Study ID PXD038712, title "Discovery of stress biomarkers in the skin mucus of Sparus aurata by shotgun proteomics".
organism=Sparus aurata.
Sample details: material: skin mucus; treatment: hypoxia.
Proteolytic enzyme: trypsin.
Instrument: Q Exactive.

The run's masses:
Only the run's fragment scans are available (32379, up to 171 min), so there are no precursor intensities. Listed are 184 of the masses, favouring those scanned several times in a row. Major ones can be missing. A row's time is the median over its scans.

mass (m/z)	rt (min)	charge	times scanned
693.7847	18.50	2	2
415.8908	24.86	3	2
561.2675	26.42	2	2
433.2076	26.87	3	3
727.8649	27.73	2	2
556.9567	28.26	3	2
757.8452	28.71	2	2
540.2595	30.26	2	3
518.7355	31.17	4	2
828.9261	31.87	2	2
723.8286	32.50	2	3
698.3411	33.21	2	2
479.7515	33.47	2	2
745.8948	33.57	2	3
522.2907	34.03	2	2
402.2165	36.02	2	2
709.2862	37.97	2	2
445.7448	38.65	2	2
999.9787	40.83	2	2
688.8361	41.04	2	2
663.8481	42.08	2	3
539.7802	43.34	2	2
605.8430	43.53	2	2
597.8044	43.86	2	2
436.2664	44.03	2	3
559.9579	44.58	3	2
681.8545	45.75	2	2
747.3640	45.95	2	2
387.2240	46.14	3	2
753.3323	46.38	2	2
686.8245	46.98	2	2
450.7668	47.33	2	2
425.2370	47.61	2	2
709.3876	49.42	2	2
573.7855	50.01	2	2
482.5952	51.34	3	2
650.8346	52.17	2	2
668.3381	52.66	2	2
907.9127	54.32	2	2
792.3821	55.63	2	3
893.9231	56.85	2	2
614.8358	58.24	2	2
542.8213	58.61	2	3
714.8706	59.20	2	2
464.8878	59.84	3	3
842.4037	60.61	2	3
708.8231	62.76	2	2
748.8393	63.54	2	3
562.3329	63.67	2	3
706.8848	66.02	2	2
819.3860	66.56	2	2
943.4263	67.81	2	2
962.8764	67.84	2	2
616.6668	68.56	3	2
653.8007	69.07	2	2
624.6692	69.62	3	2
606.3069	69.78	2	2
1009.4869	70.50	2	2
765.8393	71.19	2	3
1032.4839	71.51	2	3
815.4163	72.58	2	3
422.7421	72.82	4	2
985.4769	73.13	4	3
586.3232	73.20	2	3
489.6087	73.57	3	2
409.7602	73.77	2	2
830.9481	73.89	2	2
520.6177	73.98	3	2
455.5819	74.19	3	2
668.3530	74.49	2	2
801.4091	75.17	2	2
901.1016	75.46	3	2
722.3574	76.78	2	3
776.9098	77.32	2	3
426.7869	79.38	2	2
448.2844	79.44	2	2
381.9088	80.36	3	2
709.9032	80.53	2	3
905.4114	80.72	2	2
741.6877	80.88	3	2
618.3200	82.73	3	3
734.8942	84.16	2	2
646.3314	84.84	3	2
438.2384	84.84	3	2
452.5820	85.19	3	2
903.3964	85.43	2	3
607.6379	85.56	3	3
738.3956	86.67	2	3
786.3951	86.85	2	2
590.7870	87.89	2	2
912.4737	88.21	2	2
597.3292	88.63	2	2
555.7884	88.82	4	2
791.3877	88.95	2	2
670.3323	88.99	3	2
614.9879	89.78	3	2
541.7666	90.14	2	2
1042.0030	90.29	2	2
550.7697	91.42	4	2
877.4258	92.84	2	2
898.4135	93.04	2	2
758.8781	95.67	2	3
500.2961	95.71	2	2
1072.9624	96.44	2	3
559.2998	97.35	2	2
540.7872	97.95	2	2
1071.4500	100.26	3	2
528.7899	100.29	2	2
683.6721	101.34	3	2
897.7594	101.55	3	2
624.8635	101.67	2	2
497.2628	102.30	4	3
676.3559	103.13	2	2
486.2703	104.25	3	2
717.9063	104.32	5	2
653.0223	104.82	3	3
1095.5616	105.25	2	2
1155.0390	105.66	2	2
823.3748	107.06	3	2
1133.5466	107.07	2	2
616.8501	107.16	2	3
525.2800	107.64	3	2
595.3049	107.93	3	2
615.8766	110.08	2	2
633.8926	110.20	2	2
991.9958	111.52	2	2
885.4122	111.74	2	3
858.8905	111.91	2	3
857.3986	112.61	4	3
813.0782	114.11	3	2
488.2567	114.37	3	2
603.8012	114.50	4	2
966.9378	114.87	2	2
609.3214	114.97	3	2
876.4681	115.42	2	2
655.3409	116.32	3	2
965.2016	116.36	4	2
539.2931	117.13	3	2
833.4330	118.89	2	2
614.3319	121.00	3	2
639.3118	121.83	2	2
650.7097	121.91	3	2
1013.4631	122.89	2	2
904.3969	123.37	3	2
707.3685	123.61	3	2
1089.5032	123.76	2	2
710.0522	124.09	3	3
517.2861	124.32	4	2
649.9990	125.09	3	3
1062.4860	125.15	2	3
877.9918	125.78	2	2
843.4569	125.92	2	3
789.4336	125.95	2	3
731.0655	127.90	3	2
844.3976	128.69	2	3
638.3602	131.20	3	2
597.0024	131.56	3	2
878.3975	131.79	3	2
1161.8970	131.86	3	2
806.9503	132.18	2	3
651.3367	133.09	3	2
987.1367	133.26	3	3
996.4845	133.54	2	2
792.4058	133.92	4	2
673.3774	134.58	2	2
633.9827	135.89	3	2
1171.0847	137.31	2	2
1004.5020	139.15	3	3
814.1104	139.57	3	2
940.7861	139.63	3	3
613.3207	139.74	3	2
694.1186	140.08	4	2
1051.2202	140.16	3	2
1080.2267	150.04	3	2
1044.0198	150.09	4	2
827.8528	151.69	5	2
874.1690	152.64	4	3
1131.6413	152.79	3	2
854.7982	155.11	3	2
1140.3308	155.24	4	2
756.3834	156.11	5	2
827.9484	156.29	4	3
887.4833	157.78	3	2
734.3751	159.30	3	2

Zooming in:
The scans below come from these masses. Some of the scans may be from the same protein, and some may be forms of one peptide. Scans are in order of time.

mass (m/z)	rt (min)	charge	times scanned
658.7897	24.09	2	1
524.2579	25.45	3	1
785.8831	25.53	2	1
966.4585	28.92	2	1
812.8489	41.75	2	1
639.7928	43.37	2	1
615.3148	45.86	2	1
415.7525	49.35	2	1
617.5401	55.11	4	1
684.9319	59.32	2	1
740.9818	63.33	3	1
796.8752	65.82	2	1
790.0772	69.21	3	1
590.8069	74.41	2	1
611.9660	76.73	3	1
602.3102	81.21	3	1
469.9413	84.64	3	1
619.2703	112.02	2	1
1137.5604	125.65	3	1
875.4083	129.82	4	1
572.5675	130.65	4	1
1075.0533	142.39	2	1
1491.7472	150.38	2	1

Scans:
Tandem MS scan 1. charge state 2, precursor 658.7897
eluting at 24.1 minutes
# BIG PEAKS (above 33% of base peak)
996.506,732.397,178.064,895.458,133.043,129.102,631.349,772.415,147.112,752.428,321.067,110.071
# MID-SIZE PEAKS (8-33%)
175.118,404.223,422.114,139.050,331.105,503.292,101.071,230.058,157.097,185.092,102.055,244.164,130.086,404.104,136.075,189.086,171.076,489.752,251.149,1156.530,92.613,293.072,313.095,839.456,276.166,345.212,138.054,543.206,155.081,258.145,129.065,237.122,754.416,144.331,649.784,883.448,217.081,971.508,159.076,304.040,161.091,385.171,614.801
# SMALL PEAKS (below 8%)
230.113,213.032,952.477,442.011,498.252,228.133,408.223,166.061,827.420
Suggested sequence: C(cam)C(cam)TYTQVQTR
Probability: 99%
Fragment matches: 101.071 -> imm Q, 133.043 -> a(1), 136.075 -> imm Y, 175.118 -> y(1), 228.133 -> QV internal, 230.113 -> TQ internal, 276.166 -> y(2), 293.072 -> a(2), 321.067 -> b(2), 404.104 -> b(3)-H2O, 404.223 -> y(3), 422.114 -> b(3), 489.752 -> y(8)-H2O²⁺, 503.292 -> y(4), 631.349 -> y(5), 649.784 -> parent-H2O²⁺, 732.397 -> y(6), 895.458 -> y(7), 996.506 -> y(8), 1156.530 -> y(9)

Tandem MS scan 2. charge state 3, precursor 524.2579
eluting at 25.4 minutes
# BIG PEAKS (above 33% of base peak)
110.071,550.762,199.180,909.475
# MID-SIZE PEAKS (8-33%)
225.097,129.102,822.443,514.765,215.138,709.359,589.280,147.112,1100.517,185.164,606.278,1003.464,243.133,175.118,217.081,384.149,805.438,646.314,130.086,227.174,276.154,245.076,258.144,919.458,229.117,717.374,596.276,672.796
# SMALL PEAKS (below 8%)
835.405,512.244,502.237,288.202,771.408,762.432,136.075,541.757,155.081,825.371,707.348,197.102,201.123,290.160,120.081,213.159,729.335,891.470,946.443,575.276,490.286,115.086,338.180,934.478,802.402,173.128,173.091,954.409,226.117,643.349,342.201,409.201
Suggested sequence: LLDEPGGGDKPSEEK
Probability: 99%
Fragment matches: 129.102 -> y(1)-H2O, 130.086 -> y(1)-NH3, 147.112 -> y(1), 199.180 -> a(2), 227.174 -> b(2), 258.144 -> y(2)-H2O, 276.154 -> y(2), 342.201 -> b(3), 384.149 -> PGGGD internal, 502.237 -> y(10)²⁺, 512.244 -> PGGGDK internal, 541.757 -> y(11)-H2O²⁺, 550.762 -> y(11)²⁺, 575.276 -> b(12)-NH3²⁺, 589.280 -> y(5), 606.278 -> y(12)-H2O²⁺, 672.796 -> y(13)²⁺, 717.374 -> y(6), 729.335 -> y(14)²⁺, 946.443 -> y(9), 1003.464 -> y(10), 1100.517 -> y(11)

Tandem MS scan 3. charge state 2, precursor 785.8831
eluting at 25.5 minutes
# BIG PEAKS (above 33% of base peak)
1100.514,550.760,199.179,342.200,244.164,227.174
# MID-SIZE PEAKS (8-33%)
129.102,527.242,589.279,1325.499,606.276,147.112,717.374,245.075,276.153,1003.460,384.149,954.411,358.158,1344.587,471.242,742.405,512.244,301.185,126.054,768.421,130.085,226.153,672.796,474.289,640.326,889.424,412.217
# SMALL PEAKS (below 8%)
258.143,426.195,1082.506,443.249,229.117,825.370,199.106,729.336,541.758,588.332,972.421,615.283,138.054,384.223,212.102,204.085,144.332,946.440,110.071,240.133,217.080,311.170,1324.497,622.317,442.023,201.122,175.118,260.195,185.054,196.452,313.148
Same neutral mass as scan 2, in a different charge state and at about the same time. Recurring here: scan 2's y(5), y(6), y(9), y(10), y(11), y(11)²⁺, y(13)²⁺ and y(14)²⁺.
Suggested sequence: LLDEPGGGDKPSEEK
Probability: 99%
Fragment matches: 129.102 -> y(1)-H2O, 130.085 -> y(1)-NH3, 147.112 -> y(1), 199.179 -> a(2), 201.122 -> LD-CO internal, 212.102 -> PGG internal, 217.080 -> SE internal, 226.153 -> KP internal, 227.174 -> b(2), 229.117 -> LD internal, 245.075 -> DE internal, 258.143 -> y(2)-H2O, 276.153 -> y(2), 342.200 -> b(3), 358.158 -> LDE internal, 384.149 -> PGGGD internal, 443.249 -> a(4), 471.242 -> b(4), 512.244 -> PGGGDK internal, 541.758 -> y(11)-H2O²⁺, 550.760 -> y(11)²⁺, 589.279 -> y(5), 606.276 -> y(12)-H2O²⁺, 615.283 -> y(12)²⁺, 672.796 -> y(13)²⁺, 717.374 -> y(6), 729.336 -> y(14)²⁺, 889.424 -> y(8), 946.440 -> y(9), 1003.460 -> y(10), 1082.506 -> y(11)-H2O, 1100.514 -> y(11), 1344.587 -> y(13)

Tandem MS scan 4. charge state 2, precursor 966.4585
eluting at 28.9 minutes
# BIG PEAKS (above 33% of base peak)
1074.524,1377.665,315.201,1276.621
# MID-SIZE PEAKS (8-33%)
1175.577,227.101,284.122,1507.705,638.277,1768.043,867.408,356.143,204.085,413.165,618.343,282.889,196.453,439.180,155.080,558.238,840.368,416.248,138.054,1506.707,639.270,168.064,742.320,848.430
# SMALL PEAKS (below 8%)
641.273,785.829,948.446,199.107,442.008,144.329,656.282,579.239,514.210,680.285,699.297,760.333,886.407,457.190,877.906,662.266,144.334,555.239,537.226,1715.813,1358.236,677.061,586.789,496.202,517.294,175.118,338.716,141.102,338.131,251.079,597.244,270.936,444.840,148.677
Suggested sequence: AAGPEETTTPETETTTPAK
Probability: 99%
Fragment matches: 155.080 -> GP internal, 199.107 -> TP internal, 227.101 -> PE internal, 284.122 -> GPE internal, 315.201 -> y(3), 338.131 -> PEE-H2O internal, 356.143 -> PEE internal, 413.165 -> GPEE internal, 416.248 -> y(4), 457.190 -> PEET internal, 517.294 -> y(5), 537.226 -> b(6)-H2O, 555.239 -> b(6), 558.238 -> PEETT internal, 618.343 -> y(6), 638.277 -> b(7)-H2O, 656.282 -> b(7), 840.368 -> b(9)-H2O, 848.430 -> y(8), 886.407 -> y(17)-H2O²⁺, 1074.524 -> y(10), 1175.577 -> y(11), 1276.621 -> y(12), 1377.665 -> y(13), 1506.707 -> y(14), 1507.705 -> y(14) iso1

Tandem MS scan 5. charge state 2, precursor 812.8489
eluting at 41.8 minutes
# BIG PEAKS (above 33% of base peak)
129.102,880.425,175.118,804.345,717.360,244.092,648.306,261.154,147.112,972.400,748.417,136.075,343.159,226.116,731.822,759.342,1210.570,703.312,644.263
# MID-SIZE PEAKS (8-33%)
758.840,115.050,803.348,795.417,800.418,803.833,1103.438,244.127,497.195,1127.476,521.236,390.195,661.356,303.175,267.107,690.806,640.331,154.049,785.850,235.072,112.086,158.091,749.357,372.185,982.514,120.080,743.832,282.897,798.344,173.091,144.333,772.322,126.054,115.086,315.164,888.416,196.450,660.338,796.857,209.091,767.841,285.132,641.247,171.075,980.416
Suggested sequence: TEEHFQEAMMENK picked at isotope +1
Probability: 99%
Fragment matches: 120.080 -> imm F, 129.102 -> y(1)-H2O, 147.112 -> y(1), 244.127 -> y(2)-NH3, 261.154 -> y(2), 372.185 -> y(3)-H2O, 390.195 -> y(3), 497.195 -> b(4), 521.236 -> y(4), 644.263 -> b(5), 772.322 -> b(6), 972.400 -> b(8), 980.416 -> y(8), 1103.438 -> b(9), 1127.476 -> y(9)

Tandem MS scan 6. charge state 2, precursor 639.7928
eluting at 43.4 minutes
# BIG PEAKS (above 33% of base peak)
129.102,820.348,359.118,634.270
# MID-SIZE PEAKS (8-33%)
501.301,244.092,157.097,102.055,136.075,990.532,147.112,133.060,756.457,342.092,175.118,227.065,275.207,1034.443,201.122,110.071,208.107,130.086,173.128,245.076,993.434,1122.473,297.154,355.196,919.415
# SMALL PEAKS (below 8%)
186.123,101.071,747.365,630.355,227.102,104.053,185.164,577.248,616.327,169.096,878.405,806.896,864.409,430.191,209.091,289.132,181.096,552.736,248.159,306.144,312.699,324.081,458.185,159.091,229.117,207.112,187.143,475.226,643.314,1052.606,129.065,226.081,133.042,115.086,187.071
Suggested sequence: GVEDMMDPEKK
Probability: 90%
Fragment matches: 102.055 -> imm E, 104.053 -> imm M, 129.102 -> a(2), 130.086 -> y(1)-NH3, 147.112 -> y(1), 157.097 -> b(2), 275.207 -> y(2), 355.196 -> PEK internal, 501.301 -> y(4), 552.736 -> y(9)-H2O²⁺, 616.327 -> y(5), 747.365 -> y(6), 878.405 -> y(7), 993.434 -> y(8), 1122.473 -> y(9)
Likely also present: DQDVWGGNC(cam)AR (2+, m/z 639.27): 175.118 -> y(1), 244.092 -> b(2), 359.118 -> b(3), 458.185 -> b(4), 577.248 -> y(5), 634.270 -> y(6), 820.348 -> y(7), 919.415 -> y(8), 1034.443 -> y(9)

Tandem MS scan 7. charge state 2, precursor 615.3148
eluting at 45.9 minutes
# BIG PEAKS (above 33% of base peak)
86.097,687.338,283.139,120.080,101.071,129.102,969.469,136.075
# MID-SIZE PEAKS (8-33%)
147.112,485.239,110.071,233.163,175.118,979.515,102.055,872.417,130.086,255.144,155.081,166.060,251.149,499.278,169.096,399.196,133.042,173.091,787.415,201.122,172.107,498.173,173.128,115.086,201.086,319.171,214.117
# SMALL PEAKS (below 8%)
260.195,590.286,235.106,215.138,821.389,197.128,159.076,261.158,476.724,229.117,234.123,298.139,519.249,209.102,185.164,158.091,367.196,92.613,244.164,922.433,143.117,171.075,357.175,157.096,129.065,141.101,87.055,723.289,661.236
Suggested sequence: LFPGQPAAESGR
Probability: 99%
Fragment matches: 86.097 -> imm L/I, 101.071 -> imm Q, 102.055 -> imm E, 120.080 -> imm F, 141.101 -> PA-CO internal, 155.081 -> PG internal, 158.091 -> y(1)-NH3, 169.096 -> PA internal, 173.091 -> AE-CO internal, 175.118 -> y(1), 201.086 -> AE internal, 233.163 -> a(2), 261.158 -> b(2), 283.139 -> PGQ internal, 319.171 -> y(3), 399.196 -> y(8)-H2O²⁺, 476.724 -> y(10)-NH3²⁺, 485.239 -> y(10)²⁺, 519.249 -> y(5), 590.286 -> y(6), 687.338 -> y(7), 872.417 -> y(9), 969.469 -> y(10)

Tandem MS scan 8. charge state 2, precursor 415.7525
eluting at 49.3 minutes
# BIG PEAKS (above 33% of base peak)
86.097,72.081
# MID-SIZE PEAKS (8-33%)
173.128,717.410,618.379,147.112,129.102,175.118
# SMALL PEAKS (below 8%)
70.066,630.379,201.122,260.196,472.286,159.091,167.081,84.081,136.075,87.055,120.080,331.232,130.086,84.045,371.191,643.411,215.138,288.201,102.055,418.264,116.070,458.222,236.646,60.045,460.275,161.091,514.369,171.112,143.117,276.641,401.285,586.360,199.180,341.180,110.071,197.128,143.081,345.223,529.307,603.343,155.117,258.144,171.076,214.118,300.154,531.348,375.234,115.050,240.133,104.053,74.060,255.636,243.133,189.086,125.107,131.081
Suggested sequence: LSGIEALK
Probability: 99%
Fragment matches: 60.045 -> imm S, 84.045 -> imm E-H2O, 84.081 -> imm K-NH3, 86.097 -> imm L/I, 102.055 -> imm E, 129.102 -> y(1)-H2O, 130.086 -> y(1)-NH3, 143.117 -> GI-CO internal, 147.112 -> y(1), 171.112 -> GI internal, 173.128 -> a(2), 201.122 -> b(2), 215.138 -> IE-CO internal, 240.133 -> b(3)-H2O, 243.133 -> IE internal, 258.144 -> b(3), 260.196 -> y(2), 300.154 -> GIE internal, 331.232 -> y(3), 371.191 -> GIEA internal, 460.275 -> y(4), 630.379 -> y(6), 717.410 -> y(7)

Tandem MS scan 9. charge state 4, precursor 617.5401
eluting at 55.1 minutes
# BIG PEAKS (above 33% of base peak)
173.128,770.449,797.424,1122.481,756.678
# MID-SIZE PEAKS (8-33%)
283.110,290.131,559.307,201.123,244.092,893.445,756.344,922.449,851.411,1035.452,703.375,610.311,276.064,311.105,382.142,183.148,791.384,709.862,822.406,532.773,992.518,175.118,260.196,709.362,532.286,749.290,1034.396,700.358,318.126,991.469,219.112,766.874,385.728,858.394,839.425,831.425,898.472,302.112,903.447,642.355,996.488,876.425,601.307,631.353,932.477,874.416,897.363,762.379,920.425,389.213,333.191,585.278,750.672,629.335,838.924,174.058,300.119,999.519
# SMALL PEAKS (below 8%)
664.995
Suggested sequence: TVC(cam)DWETGREPHNDPALRGEK
Probability: 90%
Fragment matches: 173.128 -> a(2), 201.123 -> b(2), 385.728 -> y(7)²⁺, 756.344 -> y(19)³⁺, 756.678 -> y(19)³⁺ iso1, 770.449 -> y(7), 838.924 -> y(15)²⁺, 839.425 -> y(15)²⁺ iso1, 903.447 -> y(16)²⁺, 996.488 -> y(17)²⁺, 999.519 -> y(9)
Likely also present: M(ox)YAYEPSDIK (2+, m/z 616.78): 260.196 -> y(2), 311.105 -> b(2), 382.142 -> b(3), 559.307 -> y(5), 851.411 -> y(7), 922.449 -> y(8)

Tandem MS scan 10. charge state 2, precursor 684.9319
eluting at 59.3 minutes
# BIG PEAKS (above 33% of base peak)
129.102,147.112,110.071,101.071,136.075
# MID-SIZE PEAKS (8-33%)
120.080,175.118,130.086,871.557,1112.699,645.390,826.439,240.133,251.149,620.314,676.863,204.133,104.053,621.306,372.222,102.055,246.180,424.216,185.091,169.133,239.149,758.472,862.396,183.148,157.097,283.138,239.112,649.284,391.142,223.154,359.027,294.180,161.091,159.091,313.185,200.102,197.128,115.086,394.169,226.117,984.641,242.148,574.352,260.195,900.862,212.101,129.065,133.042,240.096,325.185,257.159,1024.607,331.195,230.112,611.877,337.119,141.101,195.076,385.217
Suggested sequence: KQQILLATQVVK
Probability: 99%
Fragment matches: 101.071 -> imm Q, 129.102 -> y(1)-H2O, 130.086 -> y(1)-NH3, 147.112 -> y(1), 239.149 -> b(2)-H2O, 240.133 -> b(2)-NH3, 246.180 -> y(2), 257.159 -> b(2), 385.217 -> b(3), 574.352 -> y(5), 611.877 -> b(11)²⁺, 645.390 -> y(6), 758.472 -> y(7), 871.557 -> y(8), 984.641 -> y(9), 1024.607 -> b(9), 1112.699 -> y(10)

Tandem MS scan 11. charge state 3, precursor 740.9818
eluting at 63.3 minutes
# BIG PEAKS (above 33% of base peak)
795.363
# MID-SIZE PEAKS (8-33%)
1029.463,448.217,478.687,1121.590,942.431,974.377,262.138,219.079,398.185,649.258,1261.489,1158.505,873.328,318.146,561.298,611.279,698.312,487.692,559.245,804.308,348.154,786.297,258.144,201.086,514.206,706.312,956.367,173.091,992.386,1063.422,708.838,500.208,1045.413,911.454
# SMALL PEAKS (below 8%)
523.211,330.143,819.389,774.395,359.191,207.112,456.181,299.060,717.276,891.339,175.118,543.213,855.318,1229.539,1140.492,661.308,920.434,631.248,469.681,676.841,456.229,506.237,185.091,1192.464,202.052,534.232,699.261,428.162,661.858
Suggested sequence: SGSSHSSSSSTAESFPSYWDK
Probability: 99%
Fragment matches: 173.091 -> TA internal, 185.091 -> PS internal, 201.086 -> AE internal, 262.138 -> y(2), 330.143 -> PSY-H2O internal, 348.154 -> PSY internal, 398.185 -> y(6)²⁺, 448.217 -> y(3), 456.181 -> b(5), 487.692 -> b(11)-H2O²⁺, 523.211 -> b(12)-H2O²⁺, 534.232 -> PSYW internal, 543.213 -> b(6), 611.279 -> y(4), 631.248 -> b(14)-H2O²⁺, 649.258 -> PSYWD internal, 698.312 -> y(5), 699.261 -> b(8)-H2O, 717.276 -> b(8), 786.297 -> b(9)-H2O, 795.363 -> y(6), 804.308 -> b(9), 873.328 -> b(10)-H2O, 891.339 -> b(10), 942.431 -> y(7), 974.377 -> b(11)-H2O, 992.386 -> b(11), 1029.463 -> y(8), 1045.413 -> b(12)-H2O, 1063.422 -> b(12), 1140.492 -> y(9)-H2O, 1158.505 -> y(9), 1192.464 -> b(13), 1229.539 -> y(10), 1261.489 -> b(14)-H2O

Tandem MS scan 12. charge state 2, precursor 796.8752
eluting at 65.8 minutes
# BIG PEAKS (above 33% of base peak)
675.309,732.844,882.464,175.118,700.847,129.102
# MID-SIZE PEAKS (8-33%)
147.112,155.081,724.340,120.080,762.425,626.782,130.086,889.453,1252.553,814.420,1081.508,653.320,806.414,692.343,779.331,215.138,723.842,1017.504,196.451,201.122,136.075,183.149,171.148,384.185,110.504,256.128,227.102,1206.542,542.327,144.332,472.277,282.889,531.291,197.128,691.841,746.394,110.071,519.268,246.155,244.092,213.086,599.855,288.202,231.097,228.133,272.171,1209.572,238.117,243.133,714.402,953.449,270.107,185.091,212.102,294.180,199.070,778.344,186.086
Suggested sequence: GAPGTQQM(ox)FQENIR
Probability: 99%
Fragment matches: 120.080 -> imm F, 175.118 -> y(1), 238.117 -> PGT-H2O internal, 256.128 -> PGT internal, 288.202 -> y(2), 384.185 -> b(5), 531.291 -> y(4), 675.309 -> y(11)-H2O²⁺, 700.847 -> y(12)-CH4SO²⁺, 723.842 -> y(12)-H2O²⁺, 724.340 -> y(12)-NH3²⁺, 732.844 -> y(12)²⁺, 806.414 -> y(6), 889.453 -> y(7)-CH4SO, 953.449 -> y(7), 1017.504 -> y(8)-CH4SO, 1081.508 -> y(8), 1209.572 -> y(9)

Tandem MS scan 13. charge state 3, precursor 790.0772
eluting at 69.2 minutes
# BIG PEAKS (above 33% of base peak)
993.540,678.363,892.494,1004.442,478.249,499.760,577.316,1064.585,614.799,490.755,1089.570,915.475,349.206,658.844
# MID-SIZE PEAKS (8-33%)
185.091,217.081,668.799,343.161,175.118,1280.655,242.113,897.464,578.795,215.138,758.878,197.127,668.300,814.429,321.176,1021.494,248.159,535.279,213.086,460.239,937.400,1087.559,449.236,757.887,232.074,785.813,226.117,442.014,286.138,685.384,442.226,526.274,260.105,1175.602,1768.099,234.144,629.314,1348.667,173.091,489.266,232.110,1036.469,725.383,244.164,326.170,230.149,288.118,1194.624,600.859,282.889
Suggested sequence: unidentified

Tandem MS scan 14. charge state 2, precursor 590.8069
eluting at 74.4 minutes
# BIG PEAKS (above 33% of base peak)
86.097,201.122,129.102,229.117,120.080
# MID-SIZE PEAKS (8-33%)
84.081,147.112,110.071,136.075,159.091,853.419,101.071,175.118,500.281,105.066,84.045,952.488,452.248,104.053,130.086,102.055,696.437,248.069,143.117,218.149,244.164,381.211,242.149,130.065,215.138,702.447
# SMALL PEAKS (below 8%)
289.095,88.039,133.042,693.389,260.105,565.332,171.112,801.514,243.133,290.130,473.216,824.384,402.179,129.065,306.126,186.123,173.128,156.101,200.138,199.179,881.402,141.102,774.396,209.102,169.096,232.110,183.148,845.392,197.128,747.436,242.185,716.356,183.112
Suggested sequence: DIVC(cam)QIAYAK
Probability: 99%
Fragment matches: 84.045 -> imm Q-NH3, 84.081 -> imm K-NH3, 86.097 -> imm L/I, 88.039 -> a(1), 101.071 -> imm Q, 129.102 -> y(1)-H2O, 130.086 -> y(1)-NH3, 133.042 -> imm C(cam), 136.075 -> imm Y, 147.112 -> y(1), 200.138 -> y(2)-H2O, 201.122 -> a(2), 218.149 -> y(2), 229.117 -> b(2), 232.110 -> VC(cam)-CO internal, 242.149 -> QI internal, 260.105 -> VC(cam) internal, 289.095 -> C(cam)Q internal, 381.211 -> y(3), 402.179 -> C(cam)QI internal, 452.248 -> y(4), 473.216 -> C(cam)QIA internal, 565.332 -> y(5), 693.389 -> y(6), 853.419 -> y(7), 952.488 -> y(8)

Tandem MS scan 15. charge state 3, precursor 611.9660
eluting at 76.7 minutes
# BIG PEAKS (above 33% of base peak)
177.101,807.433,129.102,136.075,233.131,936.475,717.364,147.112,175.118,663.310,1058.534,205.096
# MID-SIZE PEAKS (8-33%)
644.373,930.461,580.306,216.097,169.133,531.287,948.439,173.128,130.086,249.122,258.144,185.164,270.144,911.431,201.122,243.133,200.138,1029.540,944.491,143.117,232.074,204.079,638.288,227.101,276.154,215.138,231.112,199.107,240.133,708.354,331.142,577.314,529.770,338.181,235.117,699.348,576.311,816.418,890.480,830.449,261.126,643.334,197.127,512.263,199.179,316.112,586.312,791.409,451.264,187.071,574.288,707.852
Suggested sequence: GFSQENINNLHEIYR
Probability: 99%
Fragment matches: 136.075 -> imm Y, 175.118 -> y(1), 177.101 -> a(2), 205.096 -> b(2), 338.181 -> y(2), 451.264 -> y(3), 529.770 -> y(8)²⁺, 580.306 -> y(4), 586.312 -> y(9)²⁺, 643.334 -> y(10)²⁺, 699.348 -> y(5)-H2O, 707.852 -> y(11)²⁺, 708.354 -> y(11)²⁺ iso1, 717.364 -> y(5), 830.449 -> y(6), 944.491 -> y(7), 1058.534 -> y(8)

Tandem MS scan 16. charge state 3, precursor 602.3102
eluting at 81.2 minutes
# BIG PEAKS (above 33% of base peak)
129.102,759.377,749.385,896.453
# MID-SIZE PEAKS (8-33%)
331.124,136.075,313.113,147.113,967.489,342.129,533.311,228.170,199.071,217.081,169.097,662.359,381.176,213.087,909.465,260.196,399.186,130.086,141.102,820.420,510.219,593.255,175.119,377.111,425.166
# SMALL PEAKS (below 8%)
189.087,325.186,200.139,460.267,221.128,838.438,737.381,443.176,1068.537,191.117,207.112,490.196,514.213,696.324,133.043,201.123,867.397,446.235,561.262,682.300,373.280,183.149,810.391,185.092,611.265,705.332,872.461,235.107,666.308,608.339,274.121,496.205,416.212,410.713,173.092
Suggested sequence: VKPAPDETAFSEC(cam)LLK
Probability: 99%
Fragment matches: 129.102 -> y(1)-H2O, 130.086 -> y(1)-NH3, 133.043 -> imm C(cam), 147.113 -> y(1), 228.170 -> b(2), 260.196 -> y(2), 342.129 -> PDE internal, 373.280 -> y(3), 377.111 -> SEC(cam) internal, 381.176 -> PAPD internal, 410.713 -> b(8)-H2O²⁺, 443.176 -> PDET internal, 446.235 -> b(9)-H2O²⁺, 490.196 -> SEC(cam)L internal, 510.219 -> PAPDE internal, 514.213 -> PDETA internal, 533.311 -> y(4), 608.339 -> b(6), 611.265 -> PAPDET internal, 662.359 -> y(5), 696.324 -> y(12)-H2O²⁺, 705.332 -> y(12)²⁺, 737.381 -> b(7), 749.385 -> y(6), 820.420 -> b(8)-H2O, 896.453 -> y(7), 909.465 -> b(9), 967.489 -> y(8), 1068.537 -> y(9)

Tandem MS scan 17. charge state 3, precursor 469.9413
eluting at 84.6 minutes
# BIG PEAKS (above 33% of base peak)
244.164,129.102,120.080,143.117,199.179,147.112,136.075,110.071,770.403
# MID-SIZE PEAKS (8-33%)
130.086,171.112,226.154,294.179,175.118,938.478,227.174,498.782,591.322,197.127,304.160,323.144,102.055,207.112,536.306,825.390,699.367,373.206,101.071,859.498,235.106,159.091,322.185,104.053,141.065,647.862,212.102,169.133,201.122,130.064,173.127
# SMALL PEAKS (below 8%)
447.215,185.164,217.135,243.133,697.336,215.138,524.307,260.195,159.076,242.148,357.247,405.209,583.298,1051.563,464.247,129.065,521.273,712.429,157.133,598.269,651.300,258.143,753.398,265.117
Suggested sequence: LLANHFQVQIPK
Probability: 99%
Fragment matches: 101.071 -> imm Q, 110.071 -> imm H, 120.080 -> imm F, 129.102 -> y(1)-H2O, 130.086 -> y(1)-NH3, 147.112 -> y(1), 199.179 -> a(2), 226.154 -> y(2)-H2O, 227.174 -> b(2), 244.164 -> y(2), 323.144 -> ANH internal, 357.247 -> y(3), 498.782 -> y(8)²⁺, 591.322 -> y(10)²⁺, 647.862 -> y(11)²⁺, 712.429 -> y(6), 859.498 -> y(7), 1051.563 -> b(9)

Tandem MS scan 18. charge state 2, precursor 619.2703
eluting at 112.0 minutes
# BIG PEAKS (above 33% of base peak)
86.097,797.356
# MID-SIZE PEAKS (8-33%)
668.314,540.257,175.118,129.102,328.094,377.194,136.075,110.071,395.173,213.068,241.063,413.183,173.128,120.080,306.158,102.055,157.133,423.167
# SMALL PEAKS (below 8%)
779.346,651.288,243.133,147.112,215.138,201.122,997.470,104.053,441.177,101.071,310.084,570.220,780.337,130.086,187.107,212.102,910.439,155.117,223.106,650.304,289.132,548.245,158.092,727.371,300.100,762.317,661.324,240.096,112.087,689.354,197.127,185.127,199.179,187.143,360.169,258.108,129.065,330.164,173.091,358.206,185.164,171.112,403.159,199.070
Suggested sequence: C(pyrocam)PSLEQYAMR
Probability: 75%
Fragment matches: 86.097 -> imm L/I, 101.071 -> imm Q, 102.055 -> imm E, 104.053 -> imm M, 112.087 -> imm R-NH3, 136.075 -> imm Y, 158.092 -> y(1)-NH3, 173.128 -> SL-CO internal, 175.118 -> y(1), 201.122 -> SL internal, 213.068 -> a(2), 215.138 -> LE-CO internal, 240.096 -> EQ-H2O internal, 241.063 -> b(2), 243.133 -> LE internal, 258.108 -> EQ internal, 289.132 -> y(2)-NH3, 300.100 -> a(3), 306.158 -> y(2), 310.084 -> b(3)-H2O, 328.094 -> b(3), 330.164 -> SLE internal, 360.169 -> y(3)-NH3, 377.194 -> y(3), 413.183 -> a(4), 423.167 -> b(4)-H2O, 441.177 -> b(4), 540.257 -> y(4), 570.220 -> b(5), 651.288 -> y(5)-NH3, 668.314 -> y(5), 779.346 -> y(6)-H2O, 780.337 -> y(6)-NH3, 797.356 -> y(6), 910.439 -> y(7), 997.470 -> y(8)

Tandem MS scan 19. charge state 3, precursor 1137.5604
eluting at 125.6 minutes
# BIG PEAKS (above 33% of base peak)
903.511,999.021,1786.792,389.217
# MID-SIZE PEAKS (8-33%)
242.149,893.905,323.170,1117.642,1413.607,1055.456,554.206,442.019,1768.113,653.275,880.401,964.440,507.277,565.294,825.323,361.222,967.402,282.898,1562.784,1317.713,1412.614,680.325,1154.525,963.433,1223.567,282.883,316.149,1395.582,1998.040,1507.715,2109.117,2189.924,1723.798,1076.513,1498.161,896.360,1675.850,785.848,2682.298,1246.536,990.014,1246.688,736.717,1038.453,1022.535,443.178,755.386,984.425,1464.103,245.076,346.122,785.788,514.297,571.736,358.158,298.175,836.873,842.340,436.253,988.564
Suggested sequence: QPTEDVDGAAAVEEPPQLEDAETLPVTVTTSAK picked at isotope +2
Probability: 90%
Fragment matches: 242.149 -> AAV internal, 298.175 -> PVT internal, 323.170 -> PPQ internal, 346.122 -> TED internal, 358.158 -> VEE internal, 436.253 -> PPQL internal, 443.178 -> PTED internal, 507.277 -> y(5), 554.206 -> b(5)-NH3, 565.294 -> PPQLE internal, 653.275 -> b(6)-NH3, 680.325 -> PPQLED internal, 825.323 -> b(8)-NH3, 842.340 -> b(8), 896.360 -> b(9)-NH3, 903.511 -> y(9), 967.402 -> b(10)-NH3, 984.425 -> b(10), 990.014 -> y(19)-H2O²⁺, 999.021 -> y(19)²⁺, 1055.456 -> b(11), 1117.642 -> y(11), 1154.525 -> b(12), 1246.688 -> y(12), 1317.713 -> y(13), 1395.582 -> b(14)-NH3, 1412.614 -> b(14), 1413.607 -> b(14) iso1

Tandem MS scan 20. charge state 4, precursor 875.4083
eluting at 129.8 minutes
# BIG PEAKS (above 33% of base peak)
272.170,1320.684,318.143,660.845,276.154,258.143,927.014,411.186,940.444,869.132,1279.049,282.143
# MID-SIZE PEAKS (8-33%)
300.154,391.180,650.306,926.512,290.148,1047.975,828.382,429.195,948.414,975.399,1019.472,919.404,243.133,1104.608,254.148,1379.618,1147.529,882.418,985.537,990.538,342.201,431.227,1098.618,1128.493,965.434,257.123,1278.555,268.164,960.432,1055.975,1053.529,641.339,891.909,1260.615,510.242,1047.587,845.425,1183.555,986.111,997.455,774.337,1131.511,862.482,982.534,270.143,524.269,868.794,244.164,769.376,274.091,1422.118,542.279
Suggested sequence: none found

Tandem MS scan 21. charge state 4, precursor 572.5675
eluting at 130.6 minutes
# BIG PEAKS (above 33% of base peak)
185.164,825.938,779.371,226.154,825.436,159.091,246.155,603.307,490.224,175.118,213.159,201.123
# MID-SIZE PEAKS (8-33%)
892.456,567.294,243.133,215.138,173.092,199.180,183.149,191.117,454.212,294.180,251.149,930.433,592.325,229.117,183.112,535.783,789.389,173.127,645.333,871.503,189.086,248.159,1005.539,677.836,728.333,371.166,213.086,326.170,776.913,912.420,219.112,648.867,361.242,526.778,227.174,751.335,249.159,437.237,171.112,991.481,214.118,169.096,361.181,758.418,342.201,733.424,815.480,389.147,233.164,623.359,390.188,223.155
Suggested sequence: VLEAPKPPIEAHLLPDIC(cam)FK
Probability: 99%
Fragment matches: 185.164 -> a(2), 213.159 -> b(2), 294.180 -> y(2), 326.170 -> LPD internal, 342.201 -> b(3), 389.147 -> DIC(cam) internal, 390.188 -> y(6)²⁺, 437.237 -> PPIE internal, 454.212 -> y(3), 567.294 -> y(4), 645.333 -> PPIEAH internal, 776.913 -> y(13)²⁺, 779.371 -> y(6), 825.436 -> y(14)²⁺, 825.938 -> y(14)²⁺ iso1, 892.456 -> y(7), 1005.539 -> y(8)

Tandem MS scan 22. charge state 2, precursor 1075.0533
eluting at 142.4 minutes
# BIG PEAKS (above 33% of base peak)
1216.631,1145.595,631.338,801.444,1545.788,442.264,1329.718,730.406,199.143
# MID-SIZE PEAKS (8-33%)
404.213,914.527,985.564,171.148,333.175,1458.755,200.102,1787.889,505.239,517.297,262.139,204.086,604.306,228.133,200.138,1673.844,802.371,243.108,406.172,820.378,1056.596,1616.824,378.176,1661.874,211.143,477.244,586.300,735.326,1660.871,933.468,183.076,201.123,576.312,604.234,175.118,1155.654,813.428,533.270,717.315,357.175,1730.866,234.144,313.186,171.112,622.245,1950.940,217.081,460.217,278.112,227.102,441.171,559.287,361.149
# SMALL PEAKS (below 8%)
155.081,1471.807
Suggested sequence: VVYGGGASEIAC(cam)ALAVNLAADK
Probability: 99%
Fragment matches: 171.112 -> AV internal, 171.148 -> a(2), 199.143 -> b(2), 200.138 -> NL-CO internal, 217.081 -> SE internal, 228.133 -> NL internal, 243.108 -> GGGA internal, 262.139 -> y(2), 278.112 -> YGG internal, 333.175 -> y(3), 404.213 -> y(4), 517.297 -> y(5), 533.270 -> b(6), 576.312 -> a(7), 586.300 -> b(7)-H2O, 604.306 -> b(7), 631.338 -> y(6), 730.406 -> y(7), 801.444 -> y(8), 802.371 -> b(9)-H2O, 820.378 -> b(9), 914.527 -> y(9), 933.468 -> b(10), 985.564 -> y(10), 1145.595 -> y(11), 1216.631 -> y(12), 1329.718 -> y(13), 1458.755 -> y(14), 1545.788 -> y(15), 1616.824 -> y(16), 1673.844 -> y(17), 1730.866 -> y(18), 1787.889 -> y(19), 1950.940 -> y(20)

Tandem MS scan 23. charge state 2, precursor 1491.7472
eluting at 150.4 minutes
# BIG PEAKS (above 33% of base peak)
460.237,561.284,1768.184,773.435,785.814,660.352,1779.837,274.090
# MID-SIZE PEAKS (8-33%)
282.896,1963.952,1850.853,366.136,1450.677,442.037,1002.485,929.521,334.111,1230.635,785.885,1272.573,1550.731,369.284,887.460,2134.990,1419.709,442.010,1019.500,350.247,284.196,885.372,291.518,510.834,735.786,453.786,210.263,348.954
Suggested sequence: ILGLEGDASYLATEMSTWDGVIVTPSEK
Probability: 90%
Fragment matches: 284.196 -> b(3), 460.237 -> y(4), 561.284 -> y(5), 660.352 -> y(6), 773.435 -> y(7), 929.521 -> y(9), 1019.500 -> b(10), 1230.635 -> y(11), 1779.837 -> y(16), 1963.952 -> y(18)

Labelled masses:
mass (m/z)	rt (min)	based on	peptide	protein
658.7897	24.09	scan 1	C(cam)C(cam)TYTQVQTR	TCEA1
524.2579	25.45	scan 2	LLDEPGGGDKPSEEK	TCEA1
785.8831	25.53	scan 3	LLDEPGGGDKPSEEK	TCEA1
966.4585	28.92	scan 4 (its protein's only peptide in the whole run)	AAGPEETTTPETETTTPAK	Ribosomal RNA processing protein 1 homolog B-like (A0A671XTA2) (rests on one peptide)
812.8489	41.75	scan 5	TEEHFQEAMMENK picked at isotope +1	SDF4
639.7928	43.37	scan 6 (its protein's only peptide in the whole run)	GVEDMMDPEKK	HD/PDEase domain-containing protein (A0A671W4A6) (rests on one peptide)
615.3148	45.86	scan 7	LFPGQPAAESGR	PTPN13
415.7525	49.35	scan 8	LSGIEALK	CCT5
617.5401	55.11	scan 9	TVC(cam)DWETGREPHNDPALRGEK	CYFIP1
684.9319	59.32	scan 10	KQQILLATQVVK	CCT5
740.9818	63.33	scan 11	SGSSHSSSSSTAESFPSYWDK	PARP12
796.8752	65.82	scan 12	GAPGTQQM(ox)FQENIR	PARP12
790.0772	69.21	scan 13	no label	-
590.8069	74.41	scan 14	DIVC(cam)QIAYAK	RPL5
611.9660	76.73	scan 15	GFSQENINNLHEIYR	PARP12
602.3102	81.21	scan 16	VKPAPDETAFSEC(cam)LLK	ILF2
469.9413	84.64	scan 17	LLANHFQVQIPK	EIF2C4
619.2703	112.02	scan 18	C(pyrocam)PSLEQYAMR (uncertain)	CCT5, if the peptide is right
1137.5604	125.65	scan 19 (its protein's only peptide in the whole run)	QPTEDVDGAAAVEEPPQLEDAETLPVTVTTSAK picked at isotope +2	Ribosomal RNA processing protein 1 homolog B-like (A0A671XTA2) (rests on one peptide)
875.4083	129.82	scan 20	no label	-
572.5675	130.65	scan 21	VLEAPKPPIEAHLLPDIC(cam)FK	PTPN13
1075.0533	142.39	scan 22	VVYGGGASEIAC(cam)ALAVNLAADK	CCT5
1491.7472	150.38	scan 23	ILGLEGDASYLATEMSTWDGVIVTPSEK	ILF2

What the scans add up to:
- Scans 1, 2 and 3: 2 peptides of Transcription elongation factor (TCEA1, A0A671V9D9). These scans cover residues 80-94 and 279-288 of its 339 residues.
- Scans 4 and 19: 2 peptides of Ribosomal RNA processing protein 1 homolog B-like (LOC115588430, A0A671XTA2). These scans cover residues 556-574 and 689-721 of its 941 residues.
- Scans 7 and 21: 2 peptides of Protein tyrosine phosphatase non-receptor type 13 (PTPN13, A0A671VDI0). These scans cover residues 1541-1552 and 1860-1879 of its 2536 residues.
- Scans 8, 10 and 22: 3 peptides of T-complex protein 1 subunit epsilon (CCT5, A0A671XH78). These scans cover residues 28-35, 418-439 and 514-525 of its 541 residues. Scan 18 may belong here too.
- Scans 11, 12 and 15: 3 peptides of Poly (ADP-ribose) polymerase family, member 12a (PARP12, A0A671YKI1). These scans cover residues 208-222, 454-467 and 492-512 of its 699 residues.
- Scans 16 and 23: 2 peptides of Interleukin enhancer binding factor 2 (ILF2, A0A671WIW4). These scans cover residues 44-59 and 329-356 of its 387 residues.